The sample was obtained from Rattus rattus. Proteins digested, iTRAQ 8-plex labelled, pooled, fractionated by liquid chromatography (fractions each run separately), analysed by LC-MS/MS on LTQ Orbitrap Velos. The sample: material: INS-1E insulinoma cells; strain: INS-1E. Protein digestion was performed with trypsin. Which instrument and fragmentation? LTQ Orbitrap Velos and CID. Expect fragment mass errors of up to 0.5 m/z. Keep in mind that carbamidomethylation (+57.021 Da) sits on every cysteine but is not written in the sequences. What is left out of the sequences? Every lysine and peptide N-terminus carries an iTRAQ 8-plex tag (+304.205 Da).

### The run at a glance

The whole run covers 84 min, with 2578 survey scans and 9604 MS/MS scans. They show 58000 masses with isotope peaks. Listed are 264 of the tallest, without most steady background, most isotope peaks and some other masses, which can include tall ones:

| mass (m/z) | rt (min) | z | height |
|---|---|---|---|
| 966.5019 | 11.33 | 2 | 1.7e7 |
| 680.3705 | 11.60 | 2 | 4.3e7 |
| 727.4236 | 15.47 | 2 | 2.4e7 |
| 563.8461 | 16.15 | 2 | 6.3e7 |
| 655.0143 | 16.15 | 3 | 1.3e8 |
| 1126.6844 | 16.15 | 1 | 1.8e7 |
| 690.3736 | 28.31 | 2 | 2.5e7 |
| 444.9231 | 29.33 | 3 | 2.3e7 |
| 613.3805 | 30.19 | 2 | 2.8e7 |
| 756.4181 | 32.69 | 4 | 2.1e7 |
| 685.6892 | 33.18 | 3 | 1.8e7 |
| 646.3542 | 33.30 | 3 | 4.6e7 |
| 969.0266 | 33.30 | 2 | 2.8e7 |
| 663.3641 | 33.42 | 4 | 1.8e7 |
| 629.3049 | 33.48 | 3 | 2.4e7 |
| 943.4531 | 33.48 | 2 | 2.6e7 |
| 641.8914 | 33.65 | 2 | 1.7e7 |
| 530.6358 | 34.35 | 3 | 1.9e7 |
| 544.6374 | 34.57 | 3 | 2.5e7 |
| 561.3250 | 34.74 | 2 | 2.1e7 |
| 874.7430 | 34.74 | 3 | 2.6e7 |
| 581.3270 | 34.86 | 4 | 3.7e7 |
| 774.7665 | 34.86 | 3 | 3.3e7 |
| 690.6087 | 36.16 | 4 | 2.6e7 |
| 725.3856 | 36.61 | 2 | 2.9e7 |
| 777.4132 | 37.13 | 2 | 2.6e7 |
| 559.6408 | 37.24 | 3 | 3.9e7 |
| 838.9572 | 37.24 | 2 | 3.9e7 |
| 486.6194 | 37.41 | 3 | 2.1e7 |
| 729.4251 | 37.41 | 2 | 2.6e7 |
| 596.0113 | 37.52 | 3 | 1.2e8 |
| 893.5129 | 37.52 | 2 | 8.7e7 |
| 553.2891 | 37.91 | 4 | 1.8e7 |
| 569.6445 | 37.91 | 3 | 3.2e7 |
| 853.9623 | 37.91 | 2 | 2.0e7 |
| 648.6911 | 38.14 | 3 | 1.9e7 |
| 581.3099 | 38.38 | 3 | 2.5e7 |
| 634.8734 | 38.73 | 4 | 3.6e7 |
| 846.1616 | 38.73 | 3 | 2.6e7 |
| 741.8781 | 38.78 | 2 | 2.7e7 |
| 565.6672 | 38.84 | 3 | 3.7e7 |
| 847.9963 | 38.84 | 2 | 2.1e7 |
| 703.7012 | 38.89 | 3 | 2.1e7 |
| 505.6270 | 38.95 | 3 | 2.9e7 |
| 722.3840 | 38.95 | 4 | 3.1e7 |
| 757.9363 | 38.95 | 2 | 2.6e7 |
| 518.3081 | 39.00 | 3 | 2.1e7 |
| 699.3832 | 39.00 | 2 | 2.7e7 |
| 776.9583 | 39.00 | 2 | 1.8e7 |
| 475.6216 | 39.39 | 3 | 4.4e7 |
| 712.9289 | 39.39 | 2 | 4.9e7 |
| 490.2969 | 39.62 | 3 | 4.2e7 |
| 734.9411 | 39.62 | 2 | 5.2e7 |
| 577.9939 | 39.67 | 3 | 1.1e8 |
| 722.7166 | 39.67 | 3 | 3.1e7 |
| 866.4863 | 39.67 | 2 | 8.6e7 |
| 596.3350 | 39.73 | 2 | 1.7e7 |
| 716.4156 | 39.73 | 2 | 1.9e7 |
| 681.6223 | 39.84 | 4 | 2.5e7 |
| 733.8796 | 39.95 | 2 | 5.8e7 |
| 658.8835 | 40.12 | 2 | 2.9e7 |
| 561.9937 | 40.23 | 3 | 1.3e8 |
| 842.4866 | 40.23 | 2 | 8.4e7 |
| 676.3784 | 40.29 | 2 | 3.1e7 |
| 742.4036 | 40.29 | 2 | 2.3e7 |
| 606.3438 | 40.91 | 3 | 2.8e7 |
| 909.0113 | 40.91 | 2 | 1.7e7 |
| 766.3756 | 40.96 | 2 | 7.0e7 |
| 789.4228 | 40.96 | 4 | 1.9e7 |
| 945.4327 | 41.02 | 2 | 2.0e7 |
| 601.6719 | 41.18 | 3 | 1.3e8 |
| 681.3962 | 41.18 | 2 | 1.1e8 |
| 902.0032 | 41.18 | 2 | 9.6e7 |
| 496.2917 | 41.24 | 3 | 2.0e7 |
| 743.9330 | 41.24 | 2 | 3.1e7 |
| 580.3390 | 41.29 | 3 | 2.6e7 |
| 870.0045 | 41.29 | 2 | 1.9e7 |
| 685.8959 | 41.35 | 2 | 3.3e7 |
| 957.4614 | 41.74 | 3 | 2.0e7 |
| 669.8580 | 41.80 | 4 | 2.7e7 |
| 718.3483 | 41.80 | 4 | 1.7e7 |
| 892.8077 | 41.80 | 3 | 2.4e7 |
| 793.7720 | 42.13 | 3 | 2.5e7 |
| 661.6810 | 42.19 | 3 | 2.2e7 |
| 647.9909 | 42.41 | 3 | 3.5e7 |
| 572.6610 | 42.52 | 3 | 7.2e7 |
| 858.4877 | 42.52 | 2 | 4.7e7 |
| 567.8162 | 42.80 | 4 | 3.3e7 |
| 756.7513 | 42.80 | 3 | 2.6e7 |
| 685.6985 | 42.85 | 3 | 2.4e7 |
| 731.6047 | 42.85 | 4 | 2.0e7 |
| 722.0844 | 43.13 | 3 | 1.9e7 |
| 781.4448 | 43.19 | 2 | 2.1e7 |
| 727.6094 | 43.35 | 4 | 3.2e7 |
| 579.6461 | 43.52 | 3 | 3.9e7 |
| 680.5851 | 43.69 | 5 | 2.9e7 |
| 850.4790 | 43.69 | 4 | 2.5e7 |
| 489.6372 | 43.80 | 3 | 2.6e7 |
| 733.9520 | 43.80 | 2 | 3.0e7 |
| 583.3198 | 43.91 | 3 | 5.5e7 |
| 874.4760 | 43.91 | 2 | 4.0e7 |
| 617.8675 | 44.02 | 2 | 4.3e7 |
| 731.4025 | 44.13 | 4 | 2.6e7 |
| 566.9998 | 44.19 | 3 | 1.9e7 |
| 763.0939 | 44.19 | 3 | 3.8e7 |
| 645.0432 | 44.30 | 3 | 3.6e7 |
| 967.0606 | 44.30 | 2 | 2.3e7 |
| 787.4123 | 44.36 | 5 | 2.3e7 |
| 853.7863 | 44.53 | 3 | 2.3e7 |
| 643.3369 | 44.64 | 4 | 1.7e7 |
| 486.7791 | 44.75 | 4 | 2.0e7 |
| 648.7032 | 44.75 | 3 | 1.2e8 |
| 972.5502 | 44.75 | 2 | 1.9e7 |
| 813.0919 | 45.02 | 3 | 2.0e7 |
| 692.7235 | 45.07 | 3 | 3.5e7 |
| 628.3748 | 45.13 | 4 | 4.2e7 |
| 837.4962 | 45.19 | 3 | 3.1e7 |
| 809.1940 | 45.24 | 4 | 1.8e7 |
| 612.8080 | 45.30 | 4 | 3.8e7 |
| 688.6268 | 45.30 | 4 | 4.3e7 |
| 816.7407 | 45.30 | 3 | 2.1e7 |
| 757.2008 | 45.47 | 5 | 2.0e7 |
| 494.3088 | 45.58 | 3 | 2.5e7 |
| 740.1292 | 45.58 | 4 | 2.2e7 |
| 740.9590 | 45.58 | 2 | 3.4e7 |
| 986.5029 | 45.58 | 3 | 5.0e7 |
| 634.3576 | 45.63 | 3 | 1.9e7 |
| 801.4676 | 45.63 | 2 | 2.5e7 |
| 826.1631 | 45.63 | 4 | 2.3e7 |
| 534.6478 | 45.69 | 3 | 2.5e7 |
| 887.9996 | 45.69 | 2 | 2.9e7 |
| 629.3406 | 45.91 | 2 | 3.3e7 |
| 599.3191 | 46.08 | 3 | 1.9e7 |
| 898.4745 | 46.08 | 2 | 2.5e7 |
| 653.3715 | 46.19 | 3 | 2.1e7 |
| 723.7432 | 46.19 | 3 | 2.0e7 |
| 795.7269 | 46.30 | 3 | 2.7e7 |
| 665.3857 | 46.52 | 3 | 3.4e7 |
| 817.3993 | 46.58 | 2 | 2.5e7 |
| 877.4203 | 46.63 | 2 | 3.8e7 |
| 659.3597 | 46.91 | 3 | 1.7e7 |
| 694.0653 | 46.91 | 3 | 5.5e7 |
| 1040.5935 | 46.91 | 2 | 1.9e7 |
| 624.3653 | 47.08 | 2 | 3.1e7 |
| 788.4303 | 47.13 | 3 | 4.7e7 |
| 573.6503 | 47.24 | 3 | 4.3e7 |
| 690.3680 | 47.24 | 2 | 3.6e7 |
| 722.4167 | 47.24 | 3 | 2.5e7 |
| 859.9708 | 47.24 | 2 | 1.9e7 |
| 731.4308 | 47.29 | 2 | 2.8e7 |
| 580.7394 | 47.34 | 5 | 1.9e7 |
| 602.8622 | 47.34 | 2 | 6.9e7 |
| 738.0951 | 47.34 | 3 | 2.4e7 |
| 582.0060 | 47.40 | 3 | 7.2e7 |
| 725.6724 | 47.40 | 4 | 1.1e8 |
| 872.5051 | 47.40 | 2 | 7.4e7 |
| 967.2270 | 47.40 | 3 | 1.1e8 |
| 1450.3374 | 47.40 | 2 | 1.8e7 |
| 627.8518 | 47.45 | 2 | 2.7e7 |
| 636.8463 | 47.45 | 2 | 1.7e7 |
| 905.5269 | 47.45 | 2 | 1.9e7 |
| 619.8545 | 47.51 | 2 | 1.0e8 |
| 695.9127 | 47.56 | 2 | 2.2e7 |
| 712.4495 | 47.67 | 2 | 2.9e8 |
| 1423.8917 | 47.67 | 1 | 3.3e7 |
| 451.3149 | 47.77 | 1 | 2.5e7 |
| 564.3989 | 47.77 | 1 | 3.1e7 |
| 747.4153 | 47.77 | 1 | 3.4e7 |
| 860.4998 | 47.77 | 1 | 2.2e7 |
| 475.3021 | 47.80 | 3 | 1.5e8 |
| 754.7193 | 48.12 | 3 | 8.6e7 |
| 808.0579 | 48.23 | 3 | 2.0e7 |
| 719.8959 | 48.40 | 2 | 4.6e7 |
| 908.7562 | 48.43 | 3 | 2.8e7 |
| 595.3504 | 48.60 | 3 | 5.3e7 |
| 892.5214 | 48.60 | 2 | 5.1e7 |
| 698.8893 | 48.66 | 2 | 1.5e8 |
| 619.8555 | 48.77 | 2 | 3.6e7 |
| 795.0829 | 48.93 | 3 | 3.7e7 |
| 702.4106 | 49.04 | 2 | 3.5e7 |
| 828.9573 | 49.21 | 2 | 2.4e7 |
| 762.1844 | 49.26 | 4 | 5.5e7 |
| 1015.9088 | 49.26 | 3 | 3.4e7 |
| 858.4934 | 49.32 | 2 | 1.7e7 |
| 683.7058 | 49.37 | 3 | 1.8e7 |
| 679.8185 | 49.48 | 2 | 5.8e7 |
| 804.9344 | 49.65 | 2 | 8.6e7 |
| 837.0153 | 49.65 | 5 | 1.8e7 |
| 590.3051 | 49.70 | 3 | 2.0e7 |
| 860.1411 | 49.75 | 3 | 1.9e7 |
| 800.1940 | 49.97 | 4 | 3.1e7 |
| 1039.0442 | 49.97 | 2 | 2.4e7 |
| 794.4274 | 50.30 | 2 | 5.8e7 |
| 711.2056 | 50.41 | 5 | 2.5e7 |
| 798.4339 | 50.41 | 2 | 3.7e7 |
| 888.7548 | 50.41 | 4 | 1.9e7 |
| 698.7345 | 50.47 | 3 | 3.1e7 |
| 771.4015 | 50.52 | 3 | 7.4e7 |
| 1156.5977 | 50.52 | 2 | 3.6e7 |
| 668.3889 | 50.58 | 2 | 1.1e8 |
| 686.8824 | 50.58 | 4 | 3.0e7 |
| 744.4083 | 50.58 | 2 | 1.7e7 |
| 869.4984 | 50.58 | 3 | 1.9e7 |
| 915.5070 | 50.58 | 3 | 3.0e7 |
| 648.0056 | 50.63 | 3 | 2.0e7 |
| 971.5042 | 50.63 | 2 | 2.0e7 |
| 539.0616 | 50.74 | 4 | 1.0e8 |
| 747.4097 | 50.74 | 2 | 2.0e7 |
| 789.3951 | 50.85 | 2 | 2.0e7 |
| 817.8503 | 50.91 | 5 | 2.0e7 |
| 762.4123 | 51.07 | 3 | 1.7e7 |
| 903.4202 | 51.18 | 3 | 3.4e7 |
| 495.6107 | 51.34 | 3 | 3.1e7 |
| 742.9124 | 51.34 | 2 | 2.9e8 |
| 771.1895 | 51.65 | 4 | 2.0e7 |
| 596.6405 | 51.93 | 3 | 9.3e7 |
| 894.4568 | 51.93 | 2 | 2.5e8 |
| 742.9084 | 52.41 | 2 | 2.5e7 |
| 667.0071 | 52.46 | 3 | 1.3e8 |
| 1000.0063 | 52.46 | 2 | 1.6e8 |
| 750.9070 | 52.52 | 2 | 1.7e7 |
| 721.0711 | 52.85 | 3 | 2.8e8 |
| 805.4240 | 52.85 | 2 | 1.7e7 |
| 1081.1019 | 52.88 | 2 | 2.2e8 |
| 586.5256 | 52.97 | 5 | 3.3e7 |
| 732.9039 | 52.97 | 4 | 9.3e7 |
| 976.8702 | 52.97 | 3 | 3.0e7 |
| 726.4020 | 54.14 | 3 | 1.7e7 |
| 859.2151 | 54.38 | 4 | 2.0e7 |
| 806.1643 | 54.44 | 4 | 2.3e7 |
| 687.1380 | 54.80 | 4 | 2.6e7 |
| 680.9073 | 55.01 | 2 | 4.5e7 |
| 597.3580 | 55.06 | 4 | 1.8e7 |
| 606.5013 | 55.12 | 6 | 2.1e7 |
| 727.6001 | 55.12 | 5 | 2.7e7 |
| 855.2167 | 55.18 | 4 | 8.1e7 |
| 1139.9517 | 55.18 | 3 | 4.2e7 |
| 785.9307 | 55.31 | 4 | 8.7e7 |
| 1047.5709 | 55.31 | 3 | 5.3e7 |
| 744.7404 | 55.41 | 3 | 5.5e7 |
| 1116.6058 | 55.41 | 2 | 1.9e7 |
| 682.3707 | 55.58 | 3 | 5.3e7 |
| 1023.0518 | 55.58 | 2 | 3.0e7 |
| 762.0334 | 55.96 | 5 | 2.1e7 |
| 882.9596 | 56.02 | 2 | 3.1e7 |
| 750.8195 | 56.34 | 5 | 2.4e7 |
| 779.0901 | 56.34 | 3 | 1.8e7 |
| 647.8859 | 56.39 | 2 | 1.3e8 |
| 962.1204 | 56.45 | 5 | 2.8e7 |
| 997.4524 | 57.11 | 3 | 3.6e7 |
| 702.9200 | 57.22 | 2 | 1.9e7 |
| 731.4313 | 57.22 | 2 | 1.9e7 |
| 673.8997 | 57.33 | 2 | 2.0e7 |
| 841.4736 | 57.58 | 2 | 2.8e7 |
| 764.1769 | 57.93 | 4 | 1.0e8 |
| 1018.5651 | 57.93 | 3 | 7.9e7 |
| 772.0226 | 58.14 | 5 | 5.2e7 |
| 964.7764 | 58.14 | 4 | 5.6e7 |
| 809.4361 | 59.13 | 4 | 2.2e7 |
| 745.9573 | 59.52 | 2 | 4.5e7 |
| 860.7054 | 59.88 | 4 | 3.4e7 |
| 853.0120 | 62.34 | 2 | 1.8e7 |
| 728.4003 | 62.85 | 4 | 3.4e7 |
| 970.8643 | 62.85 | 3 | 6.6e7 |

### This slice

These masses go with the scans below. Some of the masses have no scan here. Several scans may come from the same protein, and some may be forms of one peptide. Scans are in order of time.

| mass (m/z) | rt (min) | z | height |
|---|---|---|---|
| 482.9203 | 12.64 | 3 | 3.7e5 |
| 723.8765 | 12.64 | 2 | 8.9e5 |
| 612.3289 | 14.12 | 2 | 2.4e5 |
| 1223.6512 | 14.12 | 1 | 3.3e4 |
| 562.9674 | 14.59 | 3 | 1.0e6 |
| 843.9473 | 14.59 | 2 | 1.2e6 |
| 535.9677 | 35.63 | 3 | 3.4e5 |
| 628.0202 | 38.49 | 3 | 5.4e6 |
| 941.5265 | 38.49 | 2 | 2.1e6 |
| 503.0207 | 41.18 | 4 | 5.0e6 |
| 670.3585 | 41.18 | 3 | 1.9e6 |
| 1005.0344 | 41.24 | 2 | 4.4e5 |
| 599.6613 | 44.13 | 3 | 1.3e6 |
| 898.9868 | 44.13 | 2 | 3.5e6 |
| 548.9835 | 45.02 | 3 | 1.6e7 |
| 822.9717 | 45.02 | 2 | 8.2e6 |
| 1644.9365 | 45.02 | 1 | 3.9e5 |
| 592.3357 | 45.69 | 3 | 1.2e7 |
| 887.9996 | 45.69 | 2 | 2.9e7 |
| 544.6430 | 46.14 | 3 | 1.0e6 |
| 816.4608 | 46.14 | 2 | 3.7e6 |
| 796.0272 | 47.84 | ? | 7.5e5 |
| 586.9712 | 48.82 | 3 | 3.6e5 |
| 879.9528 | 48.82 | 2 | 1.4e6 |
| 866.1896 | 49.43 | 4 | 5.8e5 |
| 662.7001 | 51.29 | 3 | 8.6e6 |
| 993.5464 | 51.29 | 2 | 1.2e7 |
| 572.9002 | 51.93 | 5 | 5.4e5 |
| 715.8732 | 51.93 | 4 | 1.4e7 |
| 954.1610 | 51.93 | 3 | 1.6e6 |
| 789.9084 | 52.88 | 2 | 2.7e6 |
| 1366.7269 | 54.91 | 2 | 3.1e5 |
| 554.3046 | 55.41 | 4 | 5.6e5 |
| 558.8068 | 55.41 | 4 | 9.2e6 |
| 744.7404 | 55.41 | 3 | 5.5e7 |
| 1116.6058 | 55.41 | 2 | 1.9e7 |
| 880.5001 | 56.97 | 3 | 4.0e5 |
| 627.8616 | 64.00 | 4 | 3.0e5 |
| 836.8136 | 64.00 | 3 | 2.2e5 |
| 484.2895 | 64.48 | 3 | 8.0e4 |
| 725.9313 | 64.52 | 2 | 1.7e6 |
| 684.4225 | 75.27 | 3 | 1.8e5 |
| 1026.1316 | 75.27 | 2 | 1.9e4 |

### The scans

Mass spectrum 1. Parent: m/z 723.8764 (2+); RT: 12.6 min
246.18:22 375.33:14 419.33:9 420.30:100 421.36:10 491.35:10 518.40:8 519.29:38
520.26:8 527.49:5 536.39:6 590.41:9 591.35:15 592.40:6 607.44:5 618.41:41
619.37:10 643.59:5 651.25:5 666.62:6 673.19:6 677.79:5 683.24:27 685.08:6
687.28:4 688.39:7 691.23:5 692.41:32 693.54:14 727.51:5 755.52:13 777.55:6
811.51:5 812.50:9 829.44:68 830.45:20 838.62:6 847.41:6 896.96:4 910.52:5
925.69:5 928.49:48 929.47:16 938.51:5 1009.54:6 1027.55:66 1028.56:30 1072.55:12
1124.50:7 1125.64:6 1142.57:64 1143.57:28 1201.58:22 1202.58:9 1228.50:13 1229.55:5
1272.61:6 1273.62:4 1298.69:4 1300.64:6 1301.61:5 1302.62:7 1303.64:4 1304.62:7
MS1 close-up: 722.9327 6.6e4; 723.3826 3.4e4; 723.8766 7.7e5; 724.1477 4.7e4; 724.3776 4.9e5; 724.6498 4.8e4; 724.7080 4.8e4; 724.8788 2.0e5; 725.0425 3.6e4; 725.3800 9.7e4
Best candidate: DVVHTSEEAR
How sure: almost certain, 99%
Ions assigned:
- y2, 246.18
- y3, 375.33
- b1, 420.30
- b1 13C, 421.36
- a2, 491.35
- b2, 519.29
- b2 13C, 520.26
- a3, 590.41
- y5, 591.35
- y5 13C, 592.40
- b3, 618.41
- b3 13C, 619.37
- y6, 692.41
- y6 13C, 693.54
- a4, 727.51
- b4, 755.52
- y7-H2O, 811.51
- y7, 829.44
- y7 13C, 830.45
- b5-H2O, 838.62
- y8-H2O, 910.52
- b6-H2O, 925.69
- y8, 928.49
- y8 13C, 929.47
- y9-H2O, 1009.54
- y9, 1027.55
- y9 13C, 1028.56
- b7, 1072.55
- b8, 1201.58
- b8 13C, 1202.58
- b9, 1272.61
- b9 13C, 1273.62

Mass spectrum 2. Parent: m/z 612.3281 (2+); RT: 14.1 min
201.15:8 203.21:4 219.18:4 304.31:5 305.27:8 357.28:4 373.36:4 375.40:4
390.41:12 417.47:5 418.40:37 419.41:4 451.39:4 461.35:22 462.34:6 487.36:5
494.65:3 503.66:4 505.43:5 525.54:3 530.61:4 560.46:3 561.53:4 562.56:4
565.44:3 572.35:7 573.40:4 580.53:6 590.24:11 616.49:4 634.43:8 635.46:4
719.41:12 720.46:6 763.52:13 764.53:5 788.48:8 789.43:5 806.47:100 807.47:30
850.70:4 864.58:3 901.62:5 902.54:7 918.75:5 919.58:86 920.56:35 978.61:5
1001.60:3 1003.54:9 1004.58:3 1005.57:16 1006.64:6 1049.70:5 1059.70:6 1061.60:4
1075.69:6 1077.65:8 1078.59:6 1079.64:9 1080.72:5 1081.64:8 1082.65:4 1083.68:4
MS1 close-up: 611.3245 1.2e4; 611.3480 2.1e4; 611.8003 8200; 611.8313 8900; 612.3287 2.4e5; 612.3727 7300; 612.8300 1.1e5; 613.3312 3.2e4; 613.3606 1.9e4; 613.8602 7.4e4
Best candidate: ISEETNAR
How sure: almost certain, 99%
Ions assigned:
- a1, 390.41
- b1, 418.40
- b1 13C, 419.41
- y4, 461.35
- y4 13C, 462.34
- b2-H2O, 487.36
- b2, 505.43
- y5-H2O, 572.35
- y5, 590.24
- b3-H2O, 616.49
- b3, 634.43
- b3 13C, 635.46
- y6, 719.41
- y6 13C, 720.46
- b4, 763.52
- b4 13C, 764.53
- y7-H2O, 788.48
- y7, 806.47
- y7 13C, 807.47
- b5, 864.58
- b6, 978.61
- b7, 1049.70

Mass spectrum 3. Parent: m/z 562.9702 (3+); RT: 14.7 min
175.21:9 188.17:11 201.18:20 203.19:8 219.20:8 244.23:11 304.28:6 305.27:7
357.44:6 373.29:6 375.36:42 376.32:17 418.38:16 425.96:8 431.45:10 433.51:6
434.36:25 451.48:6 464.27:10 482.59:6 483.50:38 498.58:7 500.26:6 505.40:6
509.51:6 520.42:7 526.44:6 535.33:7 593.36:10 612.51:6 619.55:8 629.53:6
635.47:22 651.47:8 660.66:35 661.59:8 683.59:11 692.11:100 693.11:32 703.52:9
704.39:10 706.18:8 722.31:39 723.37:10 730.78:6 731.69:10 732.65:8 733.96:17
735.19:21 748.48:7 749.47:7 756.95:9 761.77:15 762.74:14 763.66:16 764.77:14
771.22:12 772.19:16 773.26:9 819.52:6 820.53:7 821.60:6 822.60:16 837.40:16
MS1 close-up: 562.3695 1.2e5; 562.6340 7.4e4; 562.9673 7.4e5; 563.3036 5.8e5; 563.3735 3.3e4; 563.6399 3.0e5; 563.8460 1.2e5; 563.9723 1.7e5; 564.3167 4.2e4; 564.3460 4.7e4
Best candidate: LKDEECER
How sure: almost certain, 99%
Ions assigned:
- y1, 175.21
- y2, 304.28
- b1, 418.38
- b2²⁺, 425.96
- y3, 464.27
- b3²⁺, 483.50
- y4, 593.36
- b5²⁺, 612.51
- y7²⁺, 635.47
- b6-H2O²⁺, 683.59
- b6²⁺, 692.11
- y5, 722.31
- y5 13C, 723.37
- b7²⁺, 756.95
- a2, 822.60
- y6, 837.40

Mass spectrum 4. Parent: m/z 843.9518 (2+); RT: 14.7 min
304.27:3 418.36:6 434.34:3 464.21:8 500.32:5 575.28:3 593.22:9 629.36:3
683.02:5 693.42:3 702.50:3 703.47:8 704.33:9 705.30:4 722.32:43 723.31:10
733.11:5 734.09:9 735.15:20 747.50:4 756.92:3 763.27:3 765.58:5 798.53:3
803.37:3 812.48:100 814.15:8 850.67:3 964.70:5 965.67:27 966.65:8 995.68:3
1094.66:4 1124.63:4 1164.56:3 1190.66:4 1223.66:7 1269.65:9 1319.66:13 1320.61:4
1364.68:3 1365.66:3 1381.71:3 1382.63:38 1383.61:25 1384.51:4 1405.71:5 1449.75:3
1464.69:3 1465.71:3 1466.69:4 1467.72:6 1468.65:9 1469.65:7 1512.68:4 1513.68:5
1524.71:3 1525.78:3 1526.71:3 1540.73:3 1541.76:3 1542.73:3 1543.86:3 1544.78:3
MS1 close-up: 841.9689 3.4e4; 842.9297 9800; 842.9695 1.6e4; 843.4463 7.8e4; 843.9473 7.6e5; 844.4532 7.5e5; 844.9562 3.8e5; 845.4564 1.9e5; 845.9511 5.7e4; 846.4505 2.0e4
The same neutral mass as scan 3, in a different charge state and at about the same time. Recurring here: scan 3's b1, y2, y3, y4 and y5.
Best candidate: LKDEECER
How sure: almost certain, 99%
Ions assigned:
- y2, 304.27
- b1, 418.36
- y3, 464.21
- y4-H2O, 575.28
- y4, 593.22
- y5-H2O, 704.33
- y5, 722.32
- y5 13C, 723.31
- b2, 850.67
- b3, 965.67
- b3 13C, 966.65
- b4, 1094.66
- b5, 1223.66
- y7, 1269.65
- b6-H2O, 1365.66
- b7, 1512.68
- b7 13C, 1513.68

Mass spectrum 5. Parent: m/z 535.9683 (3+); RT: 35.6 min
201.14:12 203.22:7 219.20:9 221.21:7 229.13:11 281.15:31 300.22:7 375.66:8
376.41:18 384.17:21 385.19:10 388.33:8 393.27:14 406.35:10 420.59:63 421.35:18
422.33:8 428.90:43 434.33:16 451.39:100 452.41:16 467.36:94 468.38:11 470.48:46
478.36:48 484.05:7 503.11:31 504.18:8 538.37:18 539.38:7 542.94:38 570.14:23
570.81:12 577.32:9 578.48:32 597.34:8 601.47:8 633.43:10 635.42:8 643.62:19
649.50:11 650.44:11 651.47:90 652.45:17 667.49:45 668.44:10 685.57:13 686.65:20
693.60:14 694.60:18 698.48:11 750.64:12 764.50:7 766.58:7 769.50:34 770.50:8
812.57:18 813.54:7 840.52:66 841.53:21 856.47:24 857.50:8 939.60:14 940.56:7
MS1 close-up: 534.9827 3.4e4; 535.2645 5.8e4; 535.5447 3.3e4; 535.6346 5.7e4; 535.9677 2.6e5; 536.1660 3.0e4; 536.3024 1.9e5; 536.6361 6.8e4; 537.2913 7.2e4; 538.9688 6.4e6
Best candidate: none found

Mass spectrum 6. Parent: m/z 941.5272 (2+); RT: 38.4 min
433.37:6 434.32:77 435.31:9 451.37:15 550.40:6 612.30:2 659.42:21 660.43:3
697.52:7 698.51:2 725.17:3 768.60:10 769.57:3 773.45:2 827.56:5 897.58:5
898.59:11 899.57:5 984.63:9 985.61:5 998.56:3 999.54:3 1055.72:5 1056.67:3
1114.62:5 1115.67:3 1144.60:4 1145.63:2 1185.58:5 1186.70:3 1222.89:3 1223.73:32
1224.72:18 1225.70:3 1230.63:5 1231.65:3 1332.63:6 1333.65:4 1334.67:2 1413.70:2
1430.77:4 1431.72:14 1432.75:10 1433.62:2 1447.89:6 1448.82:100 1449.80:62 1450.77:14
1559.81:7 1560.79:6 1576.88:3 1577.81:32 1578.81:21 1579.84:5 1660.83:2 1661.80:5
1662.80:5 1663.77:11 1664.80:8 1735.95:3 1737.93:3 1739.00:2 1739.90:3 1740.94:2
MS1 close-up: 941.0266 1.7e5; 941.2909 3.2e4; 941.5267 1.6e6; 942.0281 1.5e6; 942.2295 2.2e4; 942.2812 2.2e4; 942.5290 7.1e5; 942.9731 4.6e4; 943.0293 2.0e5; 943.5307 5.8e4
Best candidate: EPQPAASEAFVK
How sure: almost certain, 99%
Ions assigned:
- y1-H2O, 433.37
- b1, 434.32
- b1 13C, 435.31
- y1, 451.37
- y2, 550.40
- b3, 659.42
- b3 13C, 660.43
- y3, 697.52
- y3 13C, 698.51
- y11²⁺, 725.17
- y4, 768.60
- y4 13C, 769.57
- b5, 827.56
- y5, 897.58
- b6, 898.59
- b6 13C, 899.57
- y6, 984.63
- b7, 985.61
- y7, 1055.72
- y7 13C, 1056.67
- b8, 1114.62
- b8 13C, 1115.67
- b9, 1185.58
- b9 13C, 1186.70
- y9, 1223.73
- y9 13C, 1224.72
- b10, 1332.63
- b10 13C, 1333.65
- b11-H2O, 1413.70
- y11-H2O, 1430.77
- b11, 1431.72
- b11 13C, 1432.75
- y11, 1448.82
- y11 13C, 1449.80

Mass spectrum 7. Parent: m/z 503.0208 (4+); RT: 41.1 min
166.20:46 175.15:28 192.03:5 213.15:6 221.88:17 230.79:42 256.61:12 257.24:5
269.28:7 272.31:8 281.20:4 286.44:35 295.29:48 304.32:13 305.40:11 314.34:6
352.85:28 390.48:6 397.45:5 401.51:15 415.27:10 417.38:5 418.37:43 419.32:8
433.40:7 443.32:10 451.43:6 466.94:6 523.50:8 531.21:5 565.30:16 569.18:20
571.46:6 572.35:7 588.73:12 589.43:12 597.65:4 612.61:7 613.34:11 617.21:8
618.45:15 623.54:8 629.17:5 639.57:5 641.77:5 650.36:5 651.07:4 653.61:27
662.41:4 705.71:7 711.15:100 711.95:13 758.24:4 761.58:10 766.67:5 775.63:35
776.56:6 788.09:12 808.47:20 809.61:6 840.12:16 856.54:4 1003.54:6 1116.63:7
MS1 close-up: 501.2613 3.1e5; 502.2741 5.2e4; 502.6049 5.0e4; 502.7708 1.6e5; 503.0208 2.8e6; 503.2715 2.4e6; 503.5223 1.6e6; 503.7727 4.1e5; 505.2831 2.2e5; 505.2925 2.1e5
Best candidate: LFQDRLVEDEERR
How sure: almost certain, 99%
Ions assigned:
- y2²⁺, 166.20
- y1, 175.15
- y3²⁺, 230.79
- y4²⁺, 295.29
- y5²⁺, 352.85
- y9³⁺, 401.51
- y6²⁺, 417.38
- b1, 418.37
- b1 13C, 419.32
- y3-NH3, 443.32
- y7²⁺, 466.94
- y8²⁺, 523.50
- b2, 565.30
- y4-NH3, 572.35
- b7²⁺, 588.73
- y4, 589.43
- b8²⁺, 653.61
- b9²⁺, 711.15
- b10²⁺, 775.63
- b4, 808.47
- b4 13C, 809.61
- b11²⁺, 840.12

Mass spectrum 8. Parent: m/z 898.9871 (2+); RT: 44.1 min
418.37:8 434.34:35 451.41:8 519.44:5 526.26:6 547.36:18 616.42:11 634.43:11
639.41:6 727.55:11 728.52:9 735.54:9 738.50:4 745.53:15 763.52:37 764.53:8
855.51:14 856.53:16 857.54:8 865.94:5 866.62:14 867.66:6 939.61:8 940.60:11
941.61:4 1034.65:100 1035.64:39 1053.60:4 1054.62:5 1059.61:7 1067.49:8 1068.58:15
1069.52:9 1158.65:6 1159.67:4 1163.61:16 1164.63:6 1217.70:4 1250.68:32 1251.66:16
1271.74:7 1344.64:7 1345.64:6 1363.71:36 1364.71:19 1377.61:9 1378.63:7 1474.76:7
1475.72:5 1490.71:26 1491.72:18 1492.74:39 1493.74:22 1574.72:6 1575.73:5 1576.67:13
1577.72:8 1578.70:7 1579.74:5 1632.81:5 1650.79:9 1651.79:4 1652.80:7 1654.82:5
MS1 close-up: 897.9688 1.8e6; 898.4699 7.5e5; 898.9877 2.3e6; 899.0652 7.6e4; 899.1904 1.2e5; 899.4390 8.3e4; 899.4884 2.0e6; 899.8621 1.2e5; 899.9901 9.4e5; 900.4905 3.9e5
Best candidate: ELSEPAGAVIYTSR
How sure: almost certain, 99%
Ions assigned:
- b1, 434.34
- a2, 519.44
- y4, 526.26
- b2, 547.36
- b3-H2O, 616.42
- b3, 634.43
- y5, 639.41
- a4, 735.54
- y6, 738.50
- b4-H2O, 745.53
- b4, 763.52
- b4 13C, 764.53
- y8, 866.62
- y8 13C, 867.66
- y10, 1034.65
- y10 13C, 1035.64
- b8, 1059.61
- b9, 1158.65
- b9 13C, 1159.67
- y11, 1163.61
- y11 13C, 1164.63
- y12, 1250.68
- y12 13C, 1251.66
- b10, 1271.74
- y13, 1363.71
- y13 13C, 1364.71

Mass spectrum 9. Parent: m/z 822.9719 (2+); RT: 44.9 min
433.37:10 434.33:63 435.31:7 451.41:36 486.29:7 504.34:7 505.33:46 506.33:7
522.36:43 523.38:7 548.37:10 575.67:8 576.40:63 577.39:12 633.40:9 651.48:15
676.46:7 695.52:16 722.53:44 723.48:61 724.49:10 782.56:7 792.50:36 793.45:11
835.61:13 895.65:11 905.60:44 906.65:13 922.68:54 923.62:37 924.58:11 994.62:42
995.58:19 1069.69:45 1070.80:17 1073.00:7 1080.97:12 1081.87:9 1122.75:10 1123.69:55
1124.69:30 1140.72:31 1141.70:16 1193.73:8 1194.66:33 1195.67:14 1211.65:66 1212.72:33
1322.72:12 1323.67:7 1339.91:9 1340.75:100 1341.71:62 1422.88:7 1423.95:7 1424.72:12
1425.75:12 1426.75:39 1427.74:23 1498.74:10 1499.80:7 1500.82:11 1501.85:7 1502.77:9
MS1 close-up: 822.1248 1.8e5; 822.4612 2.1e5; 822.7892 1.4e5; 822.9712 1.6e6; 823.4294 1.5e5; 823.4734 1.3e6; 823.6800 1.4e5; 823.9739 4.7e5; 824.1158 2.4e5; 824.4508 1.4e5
Best candidate: EAAFSLAEAK
How sure: almost certain, 99%
Ions assigned:
- y1-H2O, 433.37
- b1, 434.33
- b1 13C, 435.31
- y1, 451.41
- y2-H2O, 504.34
- b2, 505.33
- b2 13C, 506.33
- y2, 522.36
- y2 13C, 523.38
- a3, 548.37
- b3, 576.40
- b3 13C, 577.39
- y3-H2O, 633.40
- y3, 651.48
- a4, 695.52
- y4, 722.53
- b4, 723.48
- b4 13C, 724.49
- a5, 782.56
- b5-H2O, 792.50
- b5-H2O 13C, 793.45
- y5, 835.61
- b6-H2O or y6-NH3, 905.60
- y6, 922.68
- b7, 994.62
- b7 13C, 995.58
- y7, 1069.69
- y7 13C, 1070.80
- y8-H2O, 1122.75
- b8, 1123.69
- b8 13C, 1124.69
- y8, 1140.72
- y8 13C, 1141.70
- y9-H2O, 1193.73
- b9, 1194.66
- b9 13C, 1195.67
- y9, 1211.65
- y9 13C, 1212.72

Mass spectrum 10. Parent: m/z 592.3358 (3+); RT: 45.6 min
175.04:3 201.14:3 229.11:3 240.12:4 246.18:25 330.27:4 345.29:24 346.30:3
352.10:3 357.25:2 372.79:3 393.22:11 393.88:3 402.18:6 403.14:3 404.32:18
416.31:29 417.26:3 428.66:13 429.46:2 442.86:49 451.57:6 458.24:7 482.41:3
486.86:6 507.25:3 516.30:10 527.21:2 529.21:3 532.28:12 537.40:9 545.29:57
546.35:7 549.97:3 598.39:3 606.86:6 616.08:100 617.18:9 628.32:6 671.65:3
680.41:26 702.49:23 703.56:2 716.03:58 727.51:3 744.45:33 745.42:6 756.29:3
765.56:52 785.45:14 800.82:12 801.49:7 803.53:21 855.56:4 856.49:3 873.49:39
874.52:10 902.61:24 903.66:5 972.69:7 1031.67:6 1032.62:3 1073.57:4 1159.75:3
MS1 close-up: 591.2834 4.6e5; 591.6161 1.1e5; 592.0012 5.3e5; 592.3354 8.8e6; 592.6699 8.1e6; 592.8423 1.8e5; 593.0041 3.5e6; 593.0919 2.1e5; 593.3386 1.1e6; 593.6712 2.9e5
Best candidate: VQGLTVEQAEAVAR
How sure: almost certain, 99%
Ions assigned:
- y2, 246.18
- y3, 345.29
- y7²⁺, 372.79
- b1, 404.32
- y4, 416.31
- y4 13C, 417.26
- y8-NH3²⁺ or y8-H2O²⁺, 428.66
- y9²⁺, 486.86
- b7²⁺, 516.30
- b2, 532.28
- y10²⁺, 537.40
- y5, 545.29
- y5 13C, 546.35
- y6-H2O, 598.39
- b9-H2O²⁺, 606.86
- b9²⁺, 616.08
- b10²⁺, 680.41
- b4, 702.49
- b4 13C, 703.56
- b11²⁺, 716.03
- y7, 744.45
- y7 13C, 745.42
- b12²⁺, 765.56
- b5-H2O, 785.45
- b13²⁺, 800.82
- b5, 803.53
- y8, 873.49
- y8 13C, 874.52
- b6, 902.61
- b6 13C, 903.66
- y9, 972.69
- b7, 1031.67
- b7 13C, 1032.62
- y10, 1073.57
- b8, 1159.75

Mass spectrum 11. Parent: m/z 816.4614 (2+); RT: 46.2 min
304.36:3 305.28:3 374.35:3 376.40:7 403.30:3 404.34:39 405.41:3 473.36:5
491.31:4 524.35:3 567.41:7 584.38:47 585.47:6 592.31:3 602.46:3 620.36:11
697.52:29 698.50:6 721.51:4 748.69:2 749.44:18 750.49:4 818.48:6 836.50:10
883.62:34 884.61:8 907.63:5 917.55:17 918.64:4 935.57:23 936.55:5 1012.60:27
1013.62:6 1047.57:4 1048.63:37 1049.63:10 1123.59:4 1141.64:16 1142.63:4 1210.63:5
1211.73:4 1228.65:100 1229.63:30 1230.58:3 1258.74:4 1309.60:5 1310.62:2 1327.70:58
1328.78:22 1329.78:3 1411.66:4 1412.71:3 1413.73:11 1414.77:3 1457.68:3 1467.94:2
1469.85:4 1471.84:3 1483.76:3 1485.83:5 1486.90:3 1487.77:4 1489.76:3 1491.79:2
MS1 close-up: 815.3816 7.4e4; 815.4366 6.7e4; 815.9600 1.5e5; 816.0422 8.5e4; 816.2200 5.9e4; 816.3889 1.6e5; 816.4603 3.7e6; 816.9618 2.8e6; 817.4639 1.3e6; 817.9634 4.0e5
Best candidate: VSEESVLPLAQR
How sure: almost certain, 99%
Ions assigned:
- y3, 374.35
- a1, 376.40
- b1, 404.34
- b1 13C, 405.41
- b2-H2O, 473.36
- b2, 491.31
- y5-NH3, 567.41
- y5, 584.38
- y5 13C, 585.47
- a3, 592.31
- b3-H2O, 602.46
- b3, 620.36
- y6, 697.52
- y6 13C, 698.50
- a4, 721.51
- b4, 749.44
- b4 13C, 750.49
- b5-H2O, 818.48
- b5, 836.50
- y8, 883.62
- y8 13C, 884.61
- a6, 907.63
- b6-H2O, 917.55
- b6-H2O 13C, 918.64
- b6, 935.57
- b6 13C, 936.55
- y9, 1012.60
- y9 13C, 1013.62
- b7, 1048.63
- b7 13C, 1049.63
- y10-H2O, 1123.59
- y10, 1141.64
- y10 13C, 1142.63
- y11-H2O, 1210.63
- y11, 1228.65
- y11 13C, 1229.63
- b9, 1258.74
- b10, 1329.78

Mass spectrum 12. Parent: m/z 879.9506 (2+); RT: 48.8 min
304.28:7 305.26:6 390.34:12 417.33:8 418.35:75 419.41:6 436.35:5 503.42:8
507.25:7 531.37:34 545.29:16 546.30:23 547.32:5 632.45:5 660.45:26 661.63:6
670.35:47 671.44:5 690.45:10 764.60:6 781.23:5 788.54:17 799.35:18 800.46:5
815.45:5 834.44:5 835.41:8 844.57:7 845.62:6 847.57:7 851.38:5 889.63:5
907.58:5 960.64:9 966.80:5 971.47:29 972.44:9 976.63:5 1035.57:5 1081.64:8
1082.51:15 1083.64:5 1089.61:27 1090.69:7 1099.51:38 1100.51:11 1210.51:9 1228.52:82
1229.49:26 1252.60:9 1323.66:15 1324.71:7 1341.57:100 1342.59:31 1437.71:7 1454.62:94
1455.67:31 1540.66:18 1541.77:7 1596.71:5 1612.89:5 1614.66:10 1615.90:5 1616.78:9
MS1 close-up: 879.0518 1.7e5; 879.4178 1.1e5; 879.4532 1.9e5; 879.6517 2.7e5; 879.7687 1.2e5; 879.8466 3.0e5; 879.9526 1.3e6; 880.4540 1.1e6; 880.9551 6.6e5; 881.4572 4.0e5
Best candidate: LIEQTAEYACTR
How sure: almost certain, 99%
Ions assigned:
- a1, 390.34
- b1, 418.35
- b1 13C, 419.41
- y3, 436.35
- a2, 503.42
- y4, 507.25
- b2, 531.37
- a3, 632.45
- b3, 660.45
- b3 13C, 661.63
- y5, 670.35
- b4, 788.54
- y6, 799.35
- y6 13C, 800.46
- b5, 889.63
- b6, 960.64
- y8, 971.47
- y8 13C, 972.44
- y9-H2O, 1081.64
- y9-NH3, 1082.51
- y9-NH3 13C, 1083.64
- b7, 1089.61
- b7 13C, 1090.69
- y9, 1099.51
- y9 13C, 1100.51
- y10-H2O, 1210.51
- y10, 1228.52
- y10 13C, 1229.49
- b8, 1252.60
- b9 or y11-H2O, 1323.66
- y11, 1341.57
- y11 13C, 1342.59

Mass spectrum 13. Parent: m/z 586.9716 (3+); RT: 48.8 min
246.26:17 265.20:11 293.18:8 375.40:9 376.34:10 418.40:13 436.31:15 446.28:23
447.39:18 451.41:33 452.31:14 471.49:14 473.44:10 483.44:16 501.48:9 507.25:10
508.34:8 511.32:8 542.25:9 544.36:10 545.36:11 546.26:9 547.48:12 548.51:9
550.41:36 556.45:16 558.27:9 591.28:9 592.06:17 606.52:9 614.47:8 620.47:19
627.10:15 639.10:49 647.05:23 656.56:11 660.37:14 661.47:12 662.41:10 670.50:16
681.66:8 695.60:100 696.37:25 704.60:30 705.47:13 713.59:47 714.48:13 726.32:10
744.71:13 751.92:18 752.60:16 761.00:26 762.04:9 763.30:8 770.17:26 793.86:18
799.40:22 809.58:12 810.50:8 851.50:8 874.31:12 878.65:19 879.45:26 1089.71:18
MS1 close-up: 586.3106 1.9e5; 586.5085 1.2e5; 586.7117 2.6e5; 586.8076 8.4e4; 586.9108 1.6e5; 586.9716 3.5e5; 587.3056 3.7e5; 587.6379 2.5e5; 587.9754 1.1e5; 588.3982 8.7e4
The same neutral mass as scan 12, in a different charge state and at about the same time. Recurring here: that scan's b1, b3, b7, y3, y4, y5 and y6.
Best candidate: LIEQTAEYACTR
How sure: highly likely, 90%
Ions assigned:
- b1, 418.40
- y3, 436.31
- y4, 507.25
- b7²⁺, 545.36
- y9²⁺, 550.41
- b8²⁺, 627.10
- b3, 660.37
- y5, 670.50
- y6, 799.40
- b7, 1089.71

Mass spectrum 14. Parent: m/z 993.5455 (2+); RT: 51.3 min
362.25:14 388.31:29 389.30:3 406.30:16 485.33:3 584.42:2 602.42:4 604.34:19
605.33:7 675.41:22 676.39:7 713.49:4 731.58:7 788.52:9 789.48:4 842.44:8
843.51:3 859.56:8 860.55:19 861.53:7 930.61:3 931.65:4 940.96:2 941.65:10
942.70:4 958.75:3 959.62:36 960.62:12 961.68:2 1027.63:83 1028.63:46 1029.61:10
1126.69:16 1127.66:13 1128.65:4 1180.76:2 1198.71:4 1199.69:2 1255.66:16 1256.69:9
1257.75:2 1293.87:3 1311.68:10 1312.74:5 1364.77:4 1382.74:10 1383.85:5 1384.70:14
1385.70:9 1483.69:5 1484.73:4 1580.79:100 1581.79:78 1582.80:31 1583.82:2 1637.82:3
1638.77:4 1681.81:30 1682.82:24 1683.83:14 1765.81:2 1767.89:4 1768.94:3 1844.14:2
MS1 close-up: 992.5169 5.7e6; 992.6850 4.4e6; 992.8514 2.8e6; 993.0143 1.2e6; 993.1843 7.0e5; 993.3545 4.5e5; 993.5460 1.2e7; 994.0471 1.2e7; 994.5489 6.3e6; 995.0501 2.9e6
Best candidate: TPVEEVPAAIAPFQGR
How sure: almost certain, 99%
Ions assigned:
- b1, 406.30
- b2-H2O, 485.33
- b3-H2O, 584.42
- b3, 602.42
- y5, 604.34
- y5 13C, 605.33
- y6, 675.41
- y6 13C, 676.39
- b4-H2O, 713.49
- b4, 731.58
- y7, 788.52
- y7 13C, 789.48
- y8, 859.56
- b5, 860.55
- b5 13C, 861.53
- y9, 930.61
- a6, 931.65
- b6-H2O, 941.65
- b6-H2O 13C, 942.70
- b6, 959.62
- b6 13C, 960.62
- y10, 1027.63
- y10 13C, 1028.63
- y11, 1126.69
- b8, 1127.66
- b8 13C, 1128.65
- b9-H2O, 1180.76
- b9, 1198.71
- b9 13C, 1199.69
- y12, 1255.66
- y12 13C, 1256.69
- b10-H2O, 1293.87
- b10, 1311.68
- b10 13C, 1312.74
- b11-H2O, 1364.77
- b11, 1382.74
- b11 13C, 1383.85
- y13, 1384.70
- y13 13C, 1385.70
- y14, 1483.69
- y14 13C, 1484.73
- y15, 1580.79
- y15 13C, 1581.79

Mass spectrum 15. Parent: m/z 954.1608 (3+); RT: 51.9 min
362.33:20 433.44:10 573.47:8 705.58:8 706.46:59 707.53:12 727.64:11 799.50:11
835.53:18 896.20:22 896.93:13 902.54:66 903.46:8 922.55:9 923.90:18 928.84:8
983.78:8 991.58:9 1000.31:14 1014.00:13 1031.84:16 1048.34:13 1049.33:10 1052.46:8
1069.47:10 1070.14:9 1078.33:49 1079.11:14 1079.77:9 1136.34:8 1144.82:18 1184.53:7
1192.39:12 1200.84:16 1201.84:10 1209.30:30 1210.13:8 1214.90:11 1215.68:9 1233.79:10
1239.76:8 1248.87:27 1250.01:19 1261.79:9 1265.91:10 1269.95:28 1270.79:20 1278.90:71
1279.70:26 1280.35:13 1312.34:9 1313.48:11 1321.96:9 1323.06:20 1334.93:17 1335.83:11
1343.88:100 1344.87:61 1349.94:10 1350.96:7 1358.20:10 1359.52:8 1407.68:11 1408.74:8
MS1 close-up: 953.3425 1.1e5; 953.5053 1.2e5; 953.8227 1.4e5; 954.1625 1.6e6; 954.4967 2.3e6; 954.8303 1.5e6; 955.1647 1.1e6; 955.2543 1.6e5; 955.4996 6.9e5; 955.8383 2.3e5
Best candidate: GAGTDEGCLIEILASRNPEEIRR
How sure: almost certain, 99%
Ions assigned:
- b1, 362.33
- b2, 433.44
- y4, 573.47
- b5, 706.46
- b5 13C, 707.53
- y12²⁺, 727.64
- y6, 799.50
- b6, 835.53
- y17²⁺, 1014.00
- b17²⁺, 1031.84
- b8, 1052.46
- y18²⁺, 1078.33
- b19²⁺, 1144.82
- b20²⁺, 1209.30
- y21²⁺, 1214.90
- b21²⁺, 1265.91
- b10, 1278.90
- b10 13C, 1279.70
- b22-H2O²⁺, 1334.93
- b22²⁺, 1343.88
- b11, 1407.68
- b11 13C, 1408.74

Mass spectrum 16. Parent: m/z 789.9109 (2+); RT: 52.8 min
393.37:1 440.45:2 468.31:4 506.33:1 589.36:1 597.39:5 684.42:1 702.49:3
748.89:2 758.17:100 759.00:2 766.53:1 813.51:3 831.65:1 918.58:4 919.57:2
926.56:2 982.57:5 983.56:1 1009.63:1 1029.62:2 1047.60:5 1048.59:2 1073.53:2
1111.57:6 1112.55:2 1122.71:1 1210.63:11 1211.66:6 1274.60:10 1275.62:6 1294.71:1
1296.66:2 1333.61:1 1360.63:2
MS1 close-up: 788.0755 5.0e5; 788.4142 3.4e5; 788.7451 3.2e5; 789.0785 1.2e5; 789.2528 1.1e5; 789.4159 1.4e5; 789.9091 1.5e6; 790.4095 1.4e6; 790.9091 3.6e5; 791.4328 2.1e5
Best candidate: YESELM(ox)IFAR
How sure: highly likely, 90%
Ions assigned:
- b1, 468.31
- y4, 506.33
- b2, 597.39
- b3, 684.42
- b4, 813.51
- b5, 926.56
- y8, 982.57
- y8 13C, 983.56
- b6, 1073.53
- y9, 1111.57
- y9 13C, 1112.55

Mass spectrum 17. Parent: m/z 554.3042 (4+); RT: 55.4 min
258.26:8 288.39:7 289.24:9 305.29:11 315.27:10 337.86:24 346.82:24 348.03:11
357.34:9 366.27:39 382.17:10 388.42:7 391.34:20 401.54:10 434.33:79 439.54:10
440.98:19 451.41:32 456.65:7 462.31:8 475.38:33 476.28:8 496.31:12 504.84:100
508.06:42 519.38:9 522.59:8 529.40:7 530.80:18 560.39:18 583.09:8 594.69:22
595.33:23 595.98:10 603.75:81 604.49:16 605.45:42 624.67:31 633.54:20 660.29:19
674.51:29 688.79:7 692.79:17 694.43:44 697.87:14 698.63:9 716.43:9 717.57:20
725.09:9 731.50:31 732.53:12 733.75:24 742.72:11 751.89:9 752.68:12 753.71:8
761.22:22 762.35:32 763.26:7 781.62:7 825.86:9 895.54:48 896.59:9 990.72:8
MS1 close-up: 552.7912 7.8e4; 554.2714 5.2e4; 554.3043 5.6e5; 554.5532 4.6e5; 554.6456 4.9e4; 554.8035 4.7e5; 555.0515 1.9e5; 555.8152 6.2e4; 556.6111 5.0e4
Best candidate: not identified

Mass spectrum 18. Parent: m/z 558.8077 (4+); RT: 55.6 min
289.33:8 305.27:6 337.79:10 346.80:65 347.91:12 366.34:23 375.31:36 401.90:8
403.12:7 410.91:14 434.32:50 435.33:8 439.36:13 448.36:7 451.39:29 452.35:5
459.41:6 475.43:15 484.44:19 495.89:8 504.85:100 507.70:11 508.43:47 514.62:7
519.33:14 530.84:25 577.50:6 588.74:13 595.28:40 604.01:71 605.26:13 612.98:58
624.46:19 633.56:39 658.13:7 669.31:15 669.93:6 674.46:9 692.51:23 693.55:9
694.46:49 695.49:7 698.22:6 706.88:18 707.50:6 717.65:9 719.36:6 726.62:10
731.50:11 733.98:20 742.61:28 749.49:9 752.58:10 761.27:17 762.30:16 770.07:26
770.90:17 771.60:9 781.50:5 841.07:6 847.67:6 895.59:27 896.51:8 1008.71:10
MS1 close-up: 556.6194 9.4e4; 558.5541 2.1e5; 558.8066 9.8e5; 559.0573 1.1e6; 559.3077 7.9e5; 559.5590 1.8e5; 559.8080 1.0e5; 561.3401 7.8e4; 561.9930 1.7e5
Best candidate: ELFSNLQEFAGPSGK
How sure: almost certain, 99%
Ions assigned:
- y4²⁺, 346.80
- y5²⁺, 375.31
- y6²⁺, 410.91
- b1, 434.32
- b1 13C, 435.33
- y1, 451.39
- y1 13C, 452.35
- y7²⁺, 484.44
- b6²⁺, 504.85
- y2, 508.43
- a2, 519.33
- y3-H2O, 577.50
- y3, 595.28
- y9-H2O²⁺, 604.01
- y9²⁺, 612.98
- b8-H2O²⁺, 624.46
- b8²⁺, 633.56
- y10²⁺, 669.31
- y4-H2O, 674.46
- y4, 692.51
- y4 13C, 693.55
- b3, 694.46
- b3 13C, 695.49
- b9²⁺, 706.88
- y11²⁺, 726.62
- y5-H2O, 731.50
- b10²⁺, 742.61
- y5, 749.49
- y12²⁺, 770.07
- b4, 781.50
- b5, 895.59
- b5 13C, 896.51
- b6, 1008.71

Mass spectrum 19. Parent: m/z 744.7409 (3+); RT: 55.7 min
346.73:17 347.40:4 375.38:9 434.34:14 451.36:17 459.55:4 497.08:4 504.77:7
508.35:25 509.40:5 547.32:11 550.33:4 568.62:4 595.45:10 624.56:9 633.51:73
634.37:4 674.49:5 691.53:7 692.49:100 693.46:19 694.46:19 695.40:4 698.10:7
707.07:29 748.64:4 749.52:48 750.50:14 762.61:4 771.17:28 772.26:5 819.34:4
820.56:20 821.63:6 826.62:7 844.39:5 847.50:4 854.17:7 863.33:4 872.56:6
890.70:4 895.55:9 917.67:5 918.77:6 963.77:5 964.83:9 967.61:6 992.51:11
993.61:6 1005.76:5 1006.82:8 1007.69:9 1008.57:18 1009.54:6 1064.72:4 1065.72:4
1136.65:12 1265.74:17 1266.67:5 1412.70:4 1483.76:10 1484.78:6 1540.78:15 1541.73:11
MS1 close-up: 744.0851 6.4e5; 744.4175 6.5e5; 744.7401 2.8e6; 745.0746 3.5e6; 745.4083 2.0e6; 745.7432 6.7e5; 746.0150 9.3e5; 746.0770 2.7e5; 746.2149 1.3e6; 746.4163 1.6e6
The same neutral mass as scan 18, at another charge and at about the same time. The peaks in common include that scan's b9²⁺, y1, y2, y3, y4, y4²⁺, y5 and y5²⁺.
Best candidate: ELFSNLQEFAGPSGK
How sure: almost certain, 99%
Ions assigned:
- y4²⁺, 346.73
- y5²⁺, 375.38
- b1, 434.34
- y1, 451.36
- y2, 508.35
- y2 13C, 509.40
- b2, 547.32
- y3, 595.45
- b8-H2O²⁺, 624.56
- b8²⁺, 633.51
- y4-H2O, 674.49
- y4, 692.49
- y4 13C, 693.46
- b9-H2O²⁺, 698.10
- b9²⁺, 707.07
- y5, 749.52
- y5 13C, 750.50
- b11²⁺, 771.17
- y6, 820.56
- y6 13C, 821.63
- b13-H2O²⁺, 854.17
- b5, 895.55
- y7, 967.61
- b6, 1008.57
- b6 13C, 1009.54
- b7, 1136.65
- b8, 1265.74
- b8 13C, 1266.67
- b9, 1412.70
- b10, 1483.76
- b10 13C, 1484.78
- b11, 1540.78
- b11 13C, 1541.73

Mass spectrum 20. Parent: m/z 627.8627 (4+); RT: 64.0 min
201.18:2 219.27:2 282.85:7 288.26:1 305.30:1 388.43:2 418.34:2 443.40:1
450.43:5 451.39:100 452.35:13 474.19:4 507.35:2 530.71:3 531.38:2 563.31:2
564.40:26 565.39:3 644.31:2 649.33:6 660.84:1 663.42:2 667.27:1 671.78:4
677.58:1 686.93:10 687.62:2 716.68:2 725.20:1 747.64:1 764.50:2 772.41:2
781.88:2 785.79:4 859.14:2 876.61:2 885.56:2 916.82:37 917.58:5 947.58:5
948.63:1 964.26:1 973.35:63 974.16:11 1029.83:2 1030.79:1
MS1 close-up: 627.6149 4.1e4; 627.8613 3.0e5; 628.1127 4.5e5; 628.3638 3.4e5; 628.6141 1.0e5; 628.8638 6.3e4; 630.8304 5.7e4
Best candidate: ITLDEALQHPFFDLLK
How sure: almost certain, 99%
Ions assigned:
- y2²⁺, 282.85
- y1, 451.39
- y1 13C, 452.35
- y2, 564.40
- y2 13C, 565.39
- b9²⁺, 663.42
- y10-H2O²⁺, 772.41
- y10²⁺, 781.88
- b11²⁺, 785.79
- b12²⁺, 859.14
- b13²⁺, 916.82
- b6, 947.58
- b6 13C, 948.63
- b14²⁺, 973.35

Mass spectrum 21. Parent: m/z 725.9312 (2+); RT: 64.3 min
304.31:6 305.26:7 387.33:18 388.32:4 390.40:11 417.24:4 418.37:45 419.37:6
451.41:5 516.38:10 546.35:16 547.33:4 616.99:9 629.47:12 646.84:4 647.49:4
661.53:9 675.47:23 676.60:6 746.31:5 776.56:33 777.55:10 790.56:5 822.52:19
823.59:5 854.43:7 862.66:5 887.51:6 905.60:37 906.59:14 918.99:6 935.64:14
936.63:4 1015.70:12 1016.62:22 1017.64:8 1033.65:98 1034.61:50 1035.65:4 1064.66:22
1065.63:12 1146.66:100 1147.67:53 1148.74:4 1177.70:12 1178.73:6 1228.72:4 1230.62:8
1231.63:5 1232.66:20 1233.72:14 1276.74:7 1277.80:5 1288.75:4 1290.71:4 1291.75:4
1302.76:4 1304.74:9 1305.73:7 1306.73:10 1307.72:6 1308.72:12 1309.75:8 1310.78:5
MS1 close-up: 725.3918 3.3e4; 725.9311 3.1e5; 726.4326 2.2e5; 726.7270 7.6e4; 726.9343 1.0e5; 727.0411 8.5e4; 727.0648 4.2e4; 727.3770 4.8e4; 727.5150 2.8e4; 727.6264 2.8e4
Best candidate: IQEFIELVR
How sure: almost certain, 99%
Ions assigned:
- y3, 387.33
- y3 13C, 388.32
- a1, 390.40
- b1, 418.37
- b1 13C, 419.37
- y4, 516.38
- b2, 546.35
- b2 13C, 547.33
- y5, 629.47
- a3, 647.49
- b3, 675.47
- b3 13C, 676.60
- y6, 776.56
- y6 13C, 777.55
- b4, 822.52
- b4 13C, 823.59
- y7-H2O, 887.51
- y7, 905.60
- y7 13C, 906.59
- b5, 935.64
- b5 13C, 936.63
- y8-H2O, 1015.70
- y8-NH3, 1016.62
- y8-NH3 13C, 1017.64
- y8, 1033.65
- y8 13C, 1034.61
- b6, 1064.66
- b6 13C, 1065.63
- b7, 1177.70
- b7 13C, 1178.73
- b8, 1276.74
- b8 13C, 1277.80

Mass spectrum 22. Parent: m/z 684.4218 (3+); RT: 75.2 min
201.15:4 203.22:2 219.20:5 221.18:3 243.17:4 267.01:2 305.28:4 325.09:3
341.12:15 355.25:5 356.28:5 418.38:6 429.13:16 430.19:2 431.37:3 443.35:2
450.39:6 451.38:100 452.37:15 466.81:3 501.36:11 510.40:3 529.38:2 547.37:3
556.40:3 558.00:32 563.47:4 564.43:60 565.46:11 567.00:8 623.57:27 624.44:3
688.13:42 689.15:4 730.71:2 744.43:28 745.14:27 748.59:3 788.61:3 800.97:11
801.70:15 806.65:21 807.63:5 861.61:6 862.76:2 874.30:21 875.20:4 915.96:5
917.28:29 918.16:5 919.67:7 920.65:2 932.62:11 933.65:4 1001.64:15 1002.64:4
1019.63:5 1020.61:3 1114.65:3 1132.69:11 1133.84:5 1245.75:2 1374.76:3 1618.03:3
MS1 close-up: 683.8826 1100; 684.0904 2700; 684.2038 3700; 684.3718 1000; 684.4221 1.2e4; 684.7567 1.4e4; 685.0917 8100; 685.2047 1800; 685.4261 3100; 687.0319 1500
Best candidate: IENSLASLLELLK
How sure: almost certain, 99%
Ions assigned:
- b1, 418.38
- y1, 451.38
- y1 13C, 452.37
- b6²⁺, 466.81
- b7-H2O²⁺, 501.36
- b7²⁺, 510.40
- b2-H2O, 529.38
- b2, 547.37
- b8-H2O²⁺, 558.00
- y2, 564.43
- y2 13C, 565.46
- b8²⁺, 567.00
- b9²⁺, 623.57
- b10²⁺, 688.13
- b4, 748.59
- y4-H2O, 788.61
- b12²⁺, 800.97
- y4, 806.65
- y4 13C, 807.63
- b5, 861.61
- b5 13C, 862.76
- y5, 919.67
- y5 13C, 920.65
- b6, 932.62
- b6 13C, 933.65
- b7-H2O, 1001.64
- b7, 1019.63
- b7 13C, 1020.61
- b8-H2O, 1114.65
- b8, 1132.69
- b8 13C, 1133.84
- b9, 1245.75
- b10, 1374.76

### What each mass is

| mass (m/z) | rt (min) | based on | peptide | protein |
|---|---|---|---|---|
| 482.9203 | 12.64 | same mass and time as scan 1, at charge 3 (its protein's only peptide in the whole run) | DVVHTSEEAR | Xpot (rests on one peptide) |
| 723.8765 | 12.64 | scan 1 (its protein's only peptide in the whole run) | DVVHTSEEAR | Xpot (rests on one peptide) |
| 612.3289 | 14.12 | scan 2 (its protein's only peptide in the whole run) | ISEETNAR | Smc6 (rests on one peptide) |
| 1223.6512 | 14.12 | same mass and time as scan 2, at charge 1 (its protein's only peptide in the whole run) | ISEETNAR | Smc6 (rests on one peptide) |
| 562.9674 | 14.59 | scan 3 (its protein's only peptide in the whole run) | LKDEECER | Rab3ip (or a close relative) (rests on one peptide) |
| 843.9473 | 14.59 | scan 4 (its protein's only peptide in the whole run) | LKDEECER | Rab3ip (or a close relative) (rests on one peptide) |
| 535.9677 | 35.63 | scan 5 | unlabelled | - |
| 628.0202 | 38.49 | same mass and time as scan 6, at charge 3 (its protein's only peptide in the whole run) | EPQPAASEAFVK | Pick1 (rests on one peptide) |
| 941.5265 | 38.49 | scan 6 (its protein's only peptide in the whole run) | EPQPAASEAFVK | Pick1 (rests on one peptide) |
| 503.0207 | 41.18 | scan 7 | LFQDRLVEDEERR | Dync1h1 |
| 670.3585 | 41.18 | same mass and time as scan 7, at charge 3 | LFQDRLVEDEERR | Dync1h1 |
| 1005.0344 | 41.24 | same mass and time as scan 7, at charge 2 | LFQDRLVEDEERR | Dync1h1 |
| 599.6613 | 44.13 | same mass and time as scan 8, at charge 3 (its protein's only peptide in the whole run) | ELSEPAGAVIYTSR | Pfas (rests on one peptide) |
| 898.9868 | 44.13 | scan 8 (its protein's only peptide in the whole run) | ELSEPAGAVIYTSR | Pfas (rests on one peptide) |
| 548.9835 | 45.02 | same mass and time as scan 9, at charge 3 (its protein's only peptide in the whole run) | EAAFSLAEAK | Atp6v1d (rests on one peptide) |
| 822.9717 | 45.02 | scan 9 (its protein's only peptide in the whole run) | EAAFSLAEAK | Atp6v1d (rests on one peptide) |
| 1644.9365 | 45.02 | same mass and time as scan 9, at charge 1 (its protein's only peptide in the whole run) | EAAFSLAEAK | Atp6v1d (rests on one peptide) |
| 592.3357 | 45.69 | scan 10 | VQGLTVEQAEAVAR | Dync1h1 |
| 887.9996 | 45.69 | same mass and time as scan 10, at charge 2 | VQGLTVEQAEAVAR | Dync1h1 |
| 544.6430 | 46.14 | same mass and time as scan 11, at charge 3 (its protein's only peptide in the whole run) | VSEESVLPLAQR | Acin1 (rests on one peptide) |
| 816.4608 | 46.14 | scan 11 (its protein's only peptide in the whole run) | VSEESVLPLAQR | Acin1 (rests on one peptide) |
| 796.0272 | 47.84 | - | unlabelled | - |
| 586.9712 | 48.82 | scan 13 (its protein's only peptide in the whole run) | LIEQTAEYACTR | Acad9 (rests on one peptide) |
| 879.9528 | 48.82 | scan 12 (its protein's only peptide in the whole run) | LIEQTAEYACTR | Acad9 (rests on one peptide) |
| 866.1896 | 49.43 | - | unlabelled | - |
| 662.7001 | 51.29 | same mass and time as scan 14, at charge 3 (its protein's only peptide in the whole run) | TPVEEVPAAIAPFQGR | Sf3b3 (rests on one peptide) |
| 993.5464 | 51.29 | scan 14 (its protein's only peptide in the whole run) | TPVEEVPAAIAPFQGR | Sf3b3 (rests on one peptide) |
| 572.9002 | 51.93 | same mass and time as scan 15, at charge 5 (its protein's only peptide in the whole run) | GAGTDEGCLIEILASRNPEEIRR | Anxa4 (rests on one peptide) |
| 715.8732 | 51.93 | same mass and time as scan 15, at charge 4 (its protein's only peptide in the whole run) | GAGTDEGCLIEILASRNPEEIRR | Anxa4 (rests on one peptide) |
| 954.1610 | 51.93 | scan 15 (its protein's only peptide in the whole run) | GAGTDEGCLIEILASRNPEEIRR | Anxa4 (rests on one peptide) |
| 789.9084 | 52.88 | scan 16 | YESELM(ox)IFAR | Mical3 |
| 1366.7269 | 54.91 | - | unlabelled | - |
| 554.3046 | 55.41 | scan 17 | unlabelled | - |
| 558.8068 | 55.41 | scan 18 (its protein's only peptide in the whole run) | ELFSNLQEFAGPSGK | Tmt1a (rests on one peptide) |
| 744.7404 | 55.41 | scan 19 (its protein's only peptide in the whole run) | ELFSNLQEFAGPSGK | Tmt1a (rests on one peptide) |
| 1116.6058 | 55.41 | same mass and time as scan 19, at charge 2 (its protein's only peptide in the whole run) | ELFSNLQEFAGPSGK | Tmt1a (rests on one peptide) |
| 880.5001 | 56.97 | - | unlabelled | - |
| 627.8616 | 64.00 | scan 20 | ITLDEALQHPFFDLLK | Clk4 |
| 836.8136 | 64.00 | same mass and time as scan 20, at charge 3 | ITLDEALQHPFFDLLK | Clk4 |
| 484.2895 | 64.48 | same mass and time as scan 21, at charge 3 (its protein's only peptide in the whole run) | IQEFIELVR | Maea (rests on one peptide) |
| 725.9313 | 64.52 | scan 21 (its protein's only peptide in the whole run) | IQEFIELVR | Maea (rests on one peptide) |
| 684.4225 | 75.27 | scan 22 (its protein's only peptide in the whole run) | IENSLASLLELLK | Naa25 (rests on one peptide) |
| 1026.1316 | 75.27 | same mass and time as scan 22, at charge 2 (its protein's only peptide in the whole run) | IENSLASLLELLK | Naa25 (rests on one peptide) |

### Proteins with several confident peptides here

- Scans 7 and 10: 2 peptides of Cytoplasmic dynein 1 heavy chain 1 (Dync1h1, P38650, Rattus norvegicus). These scans cover residues 2830-2842 and 3922-3935 of its 4644 residues.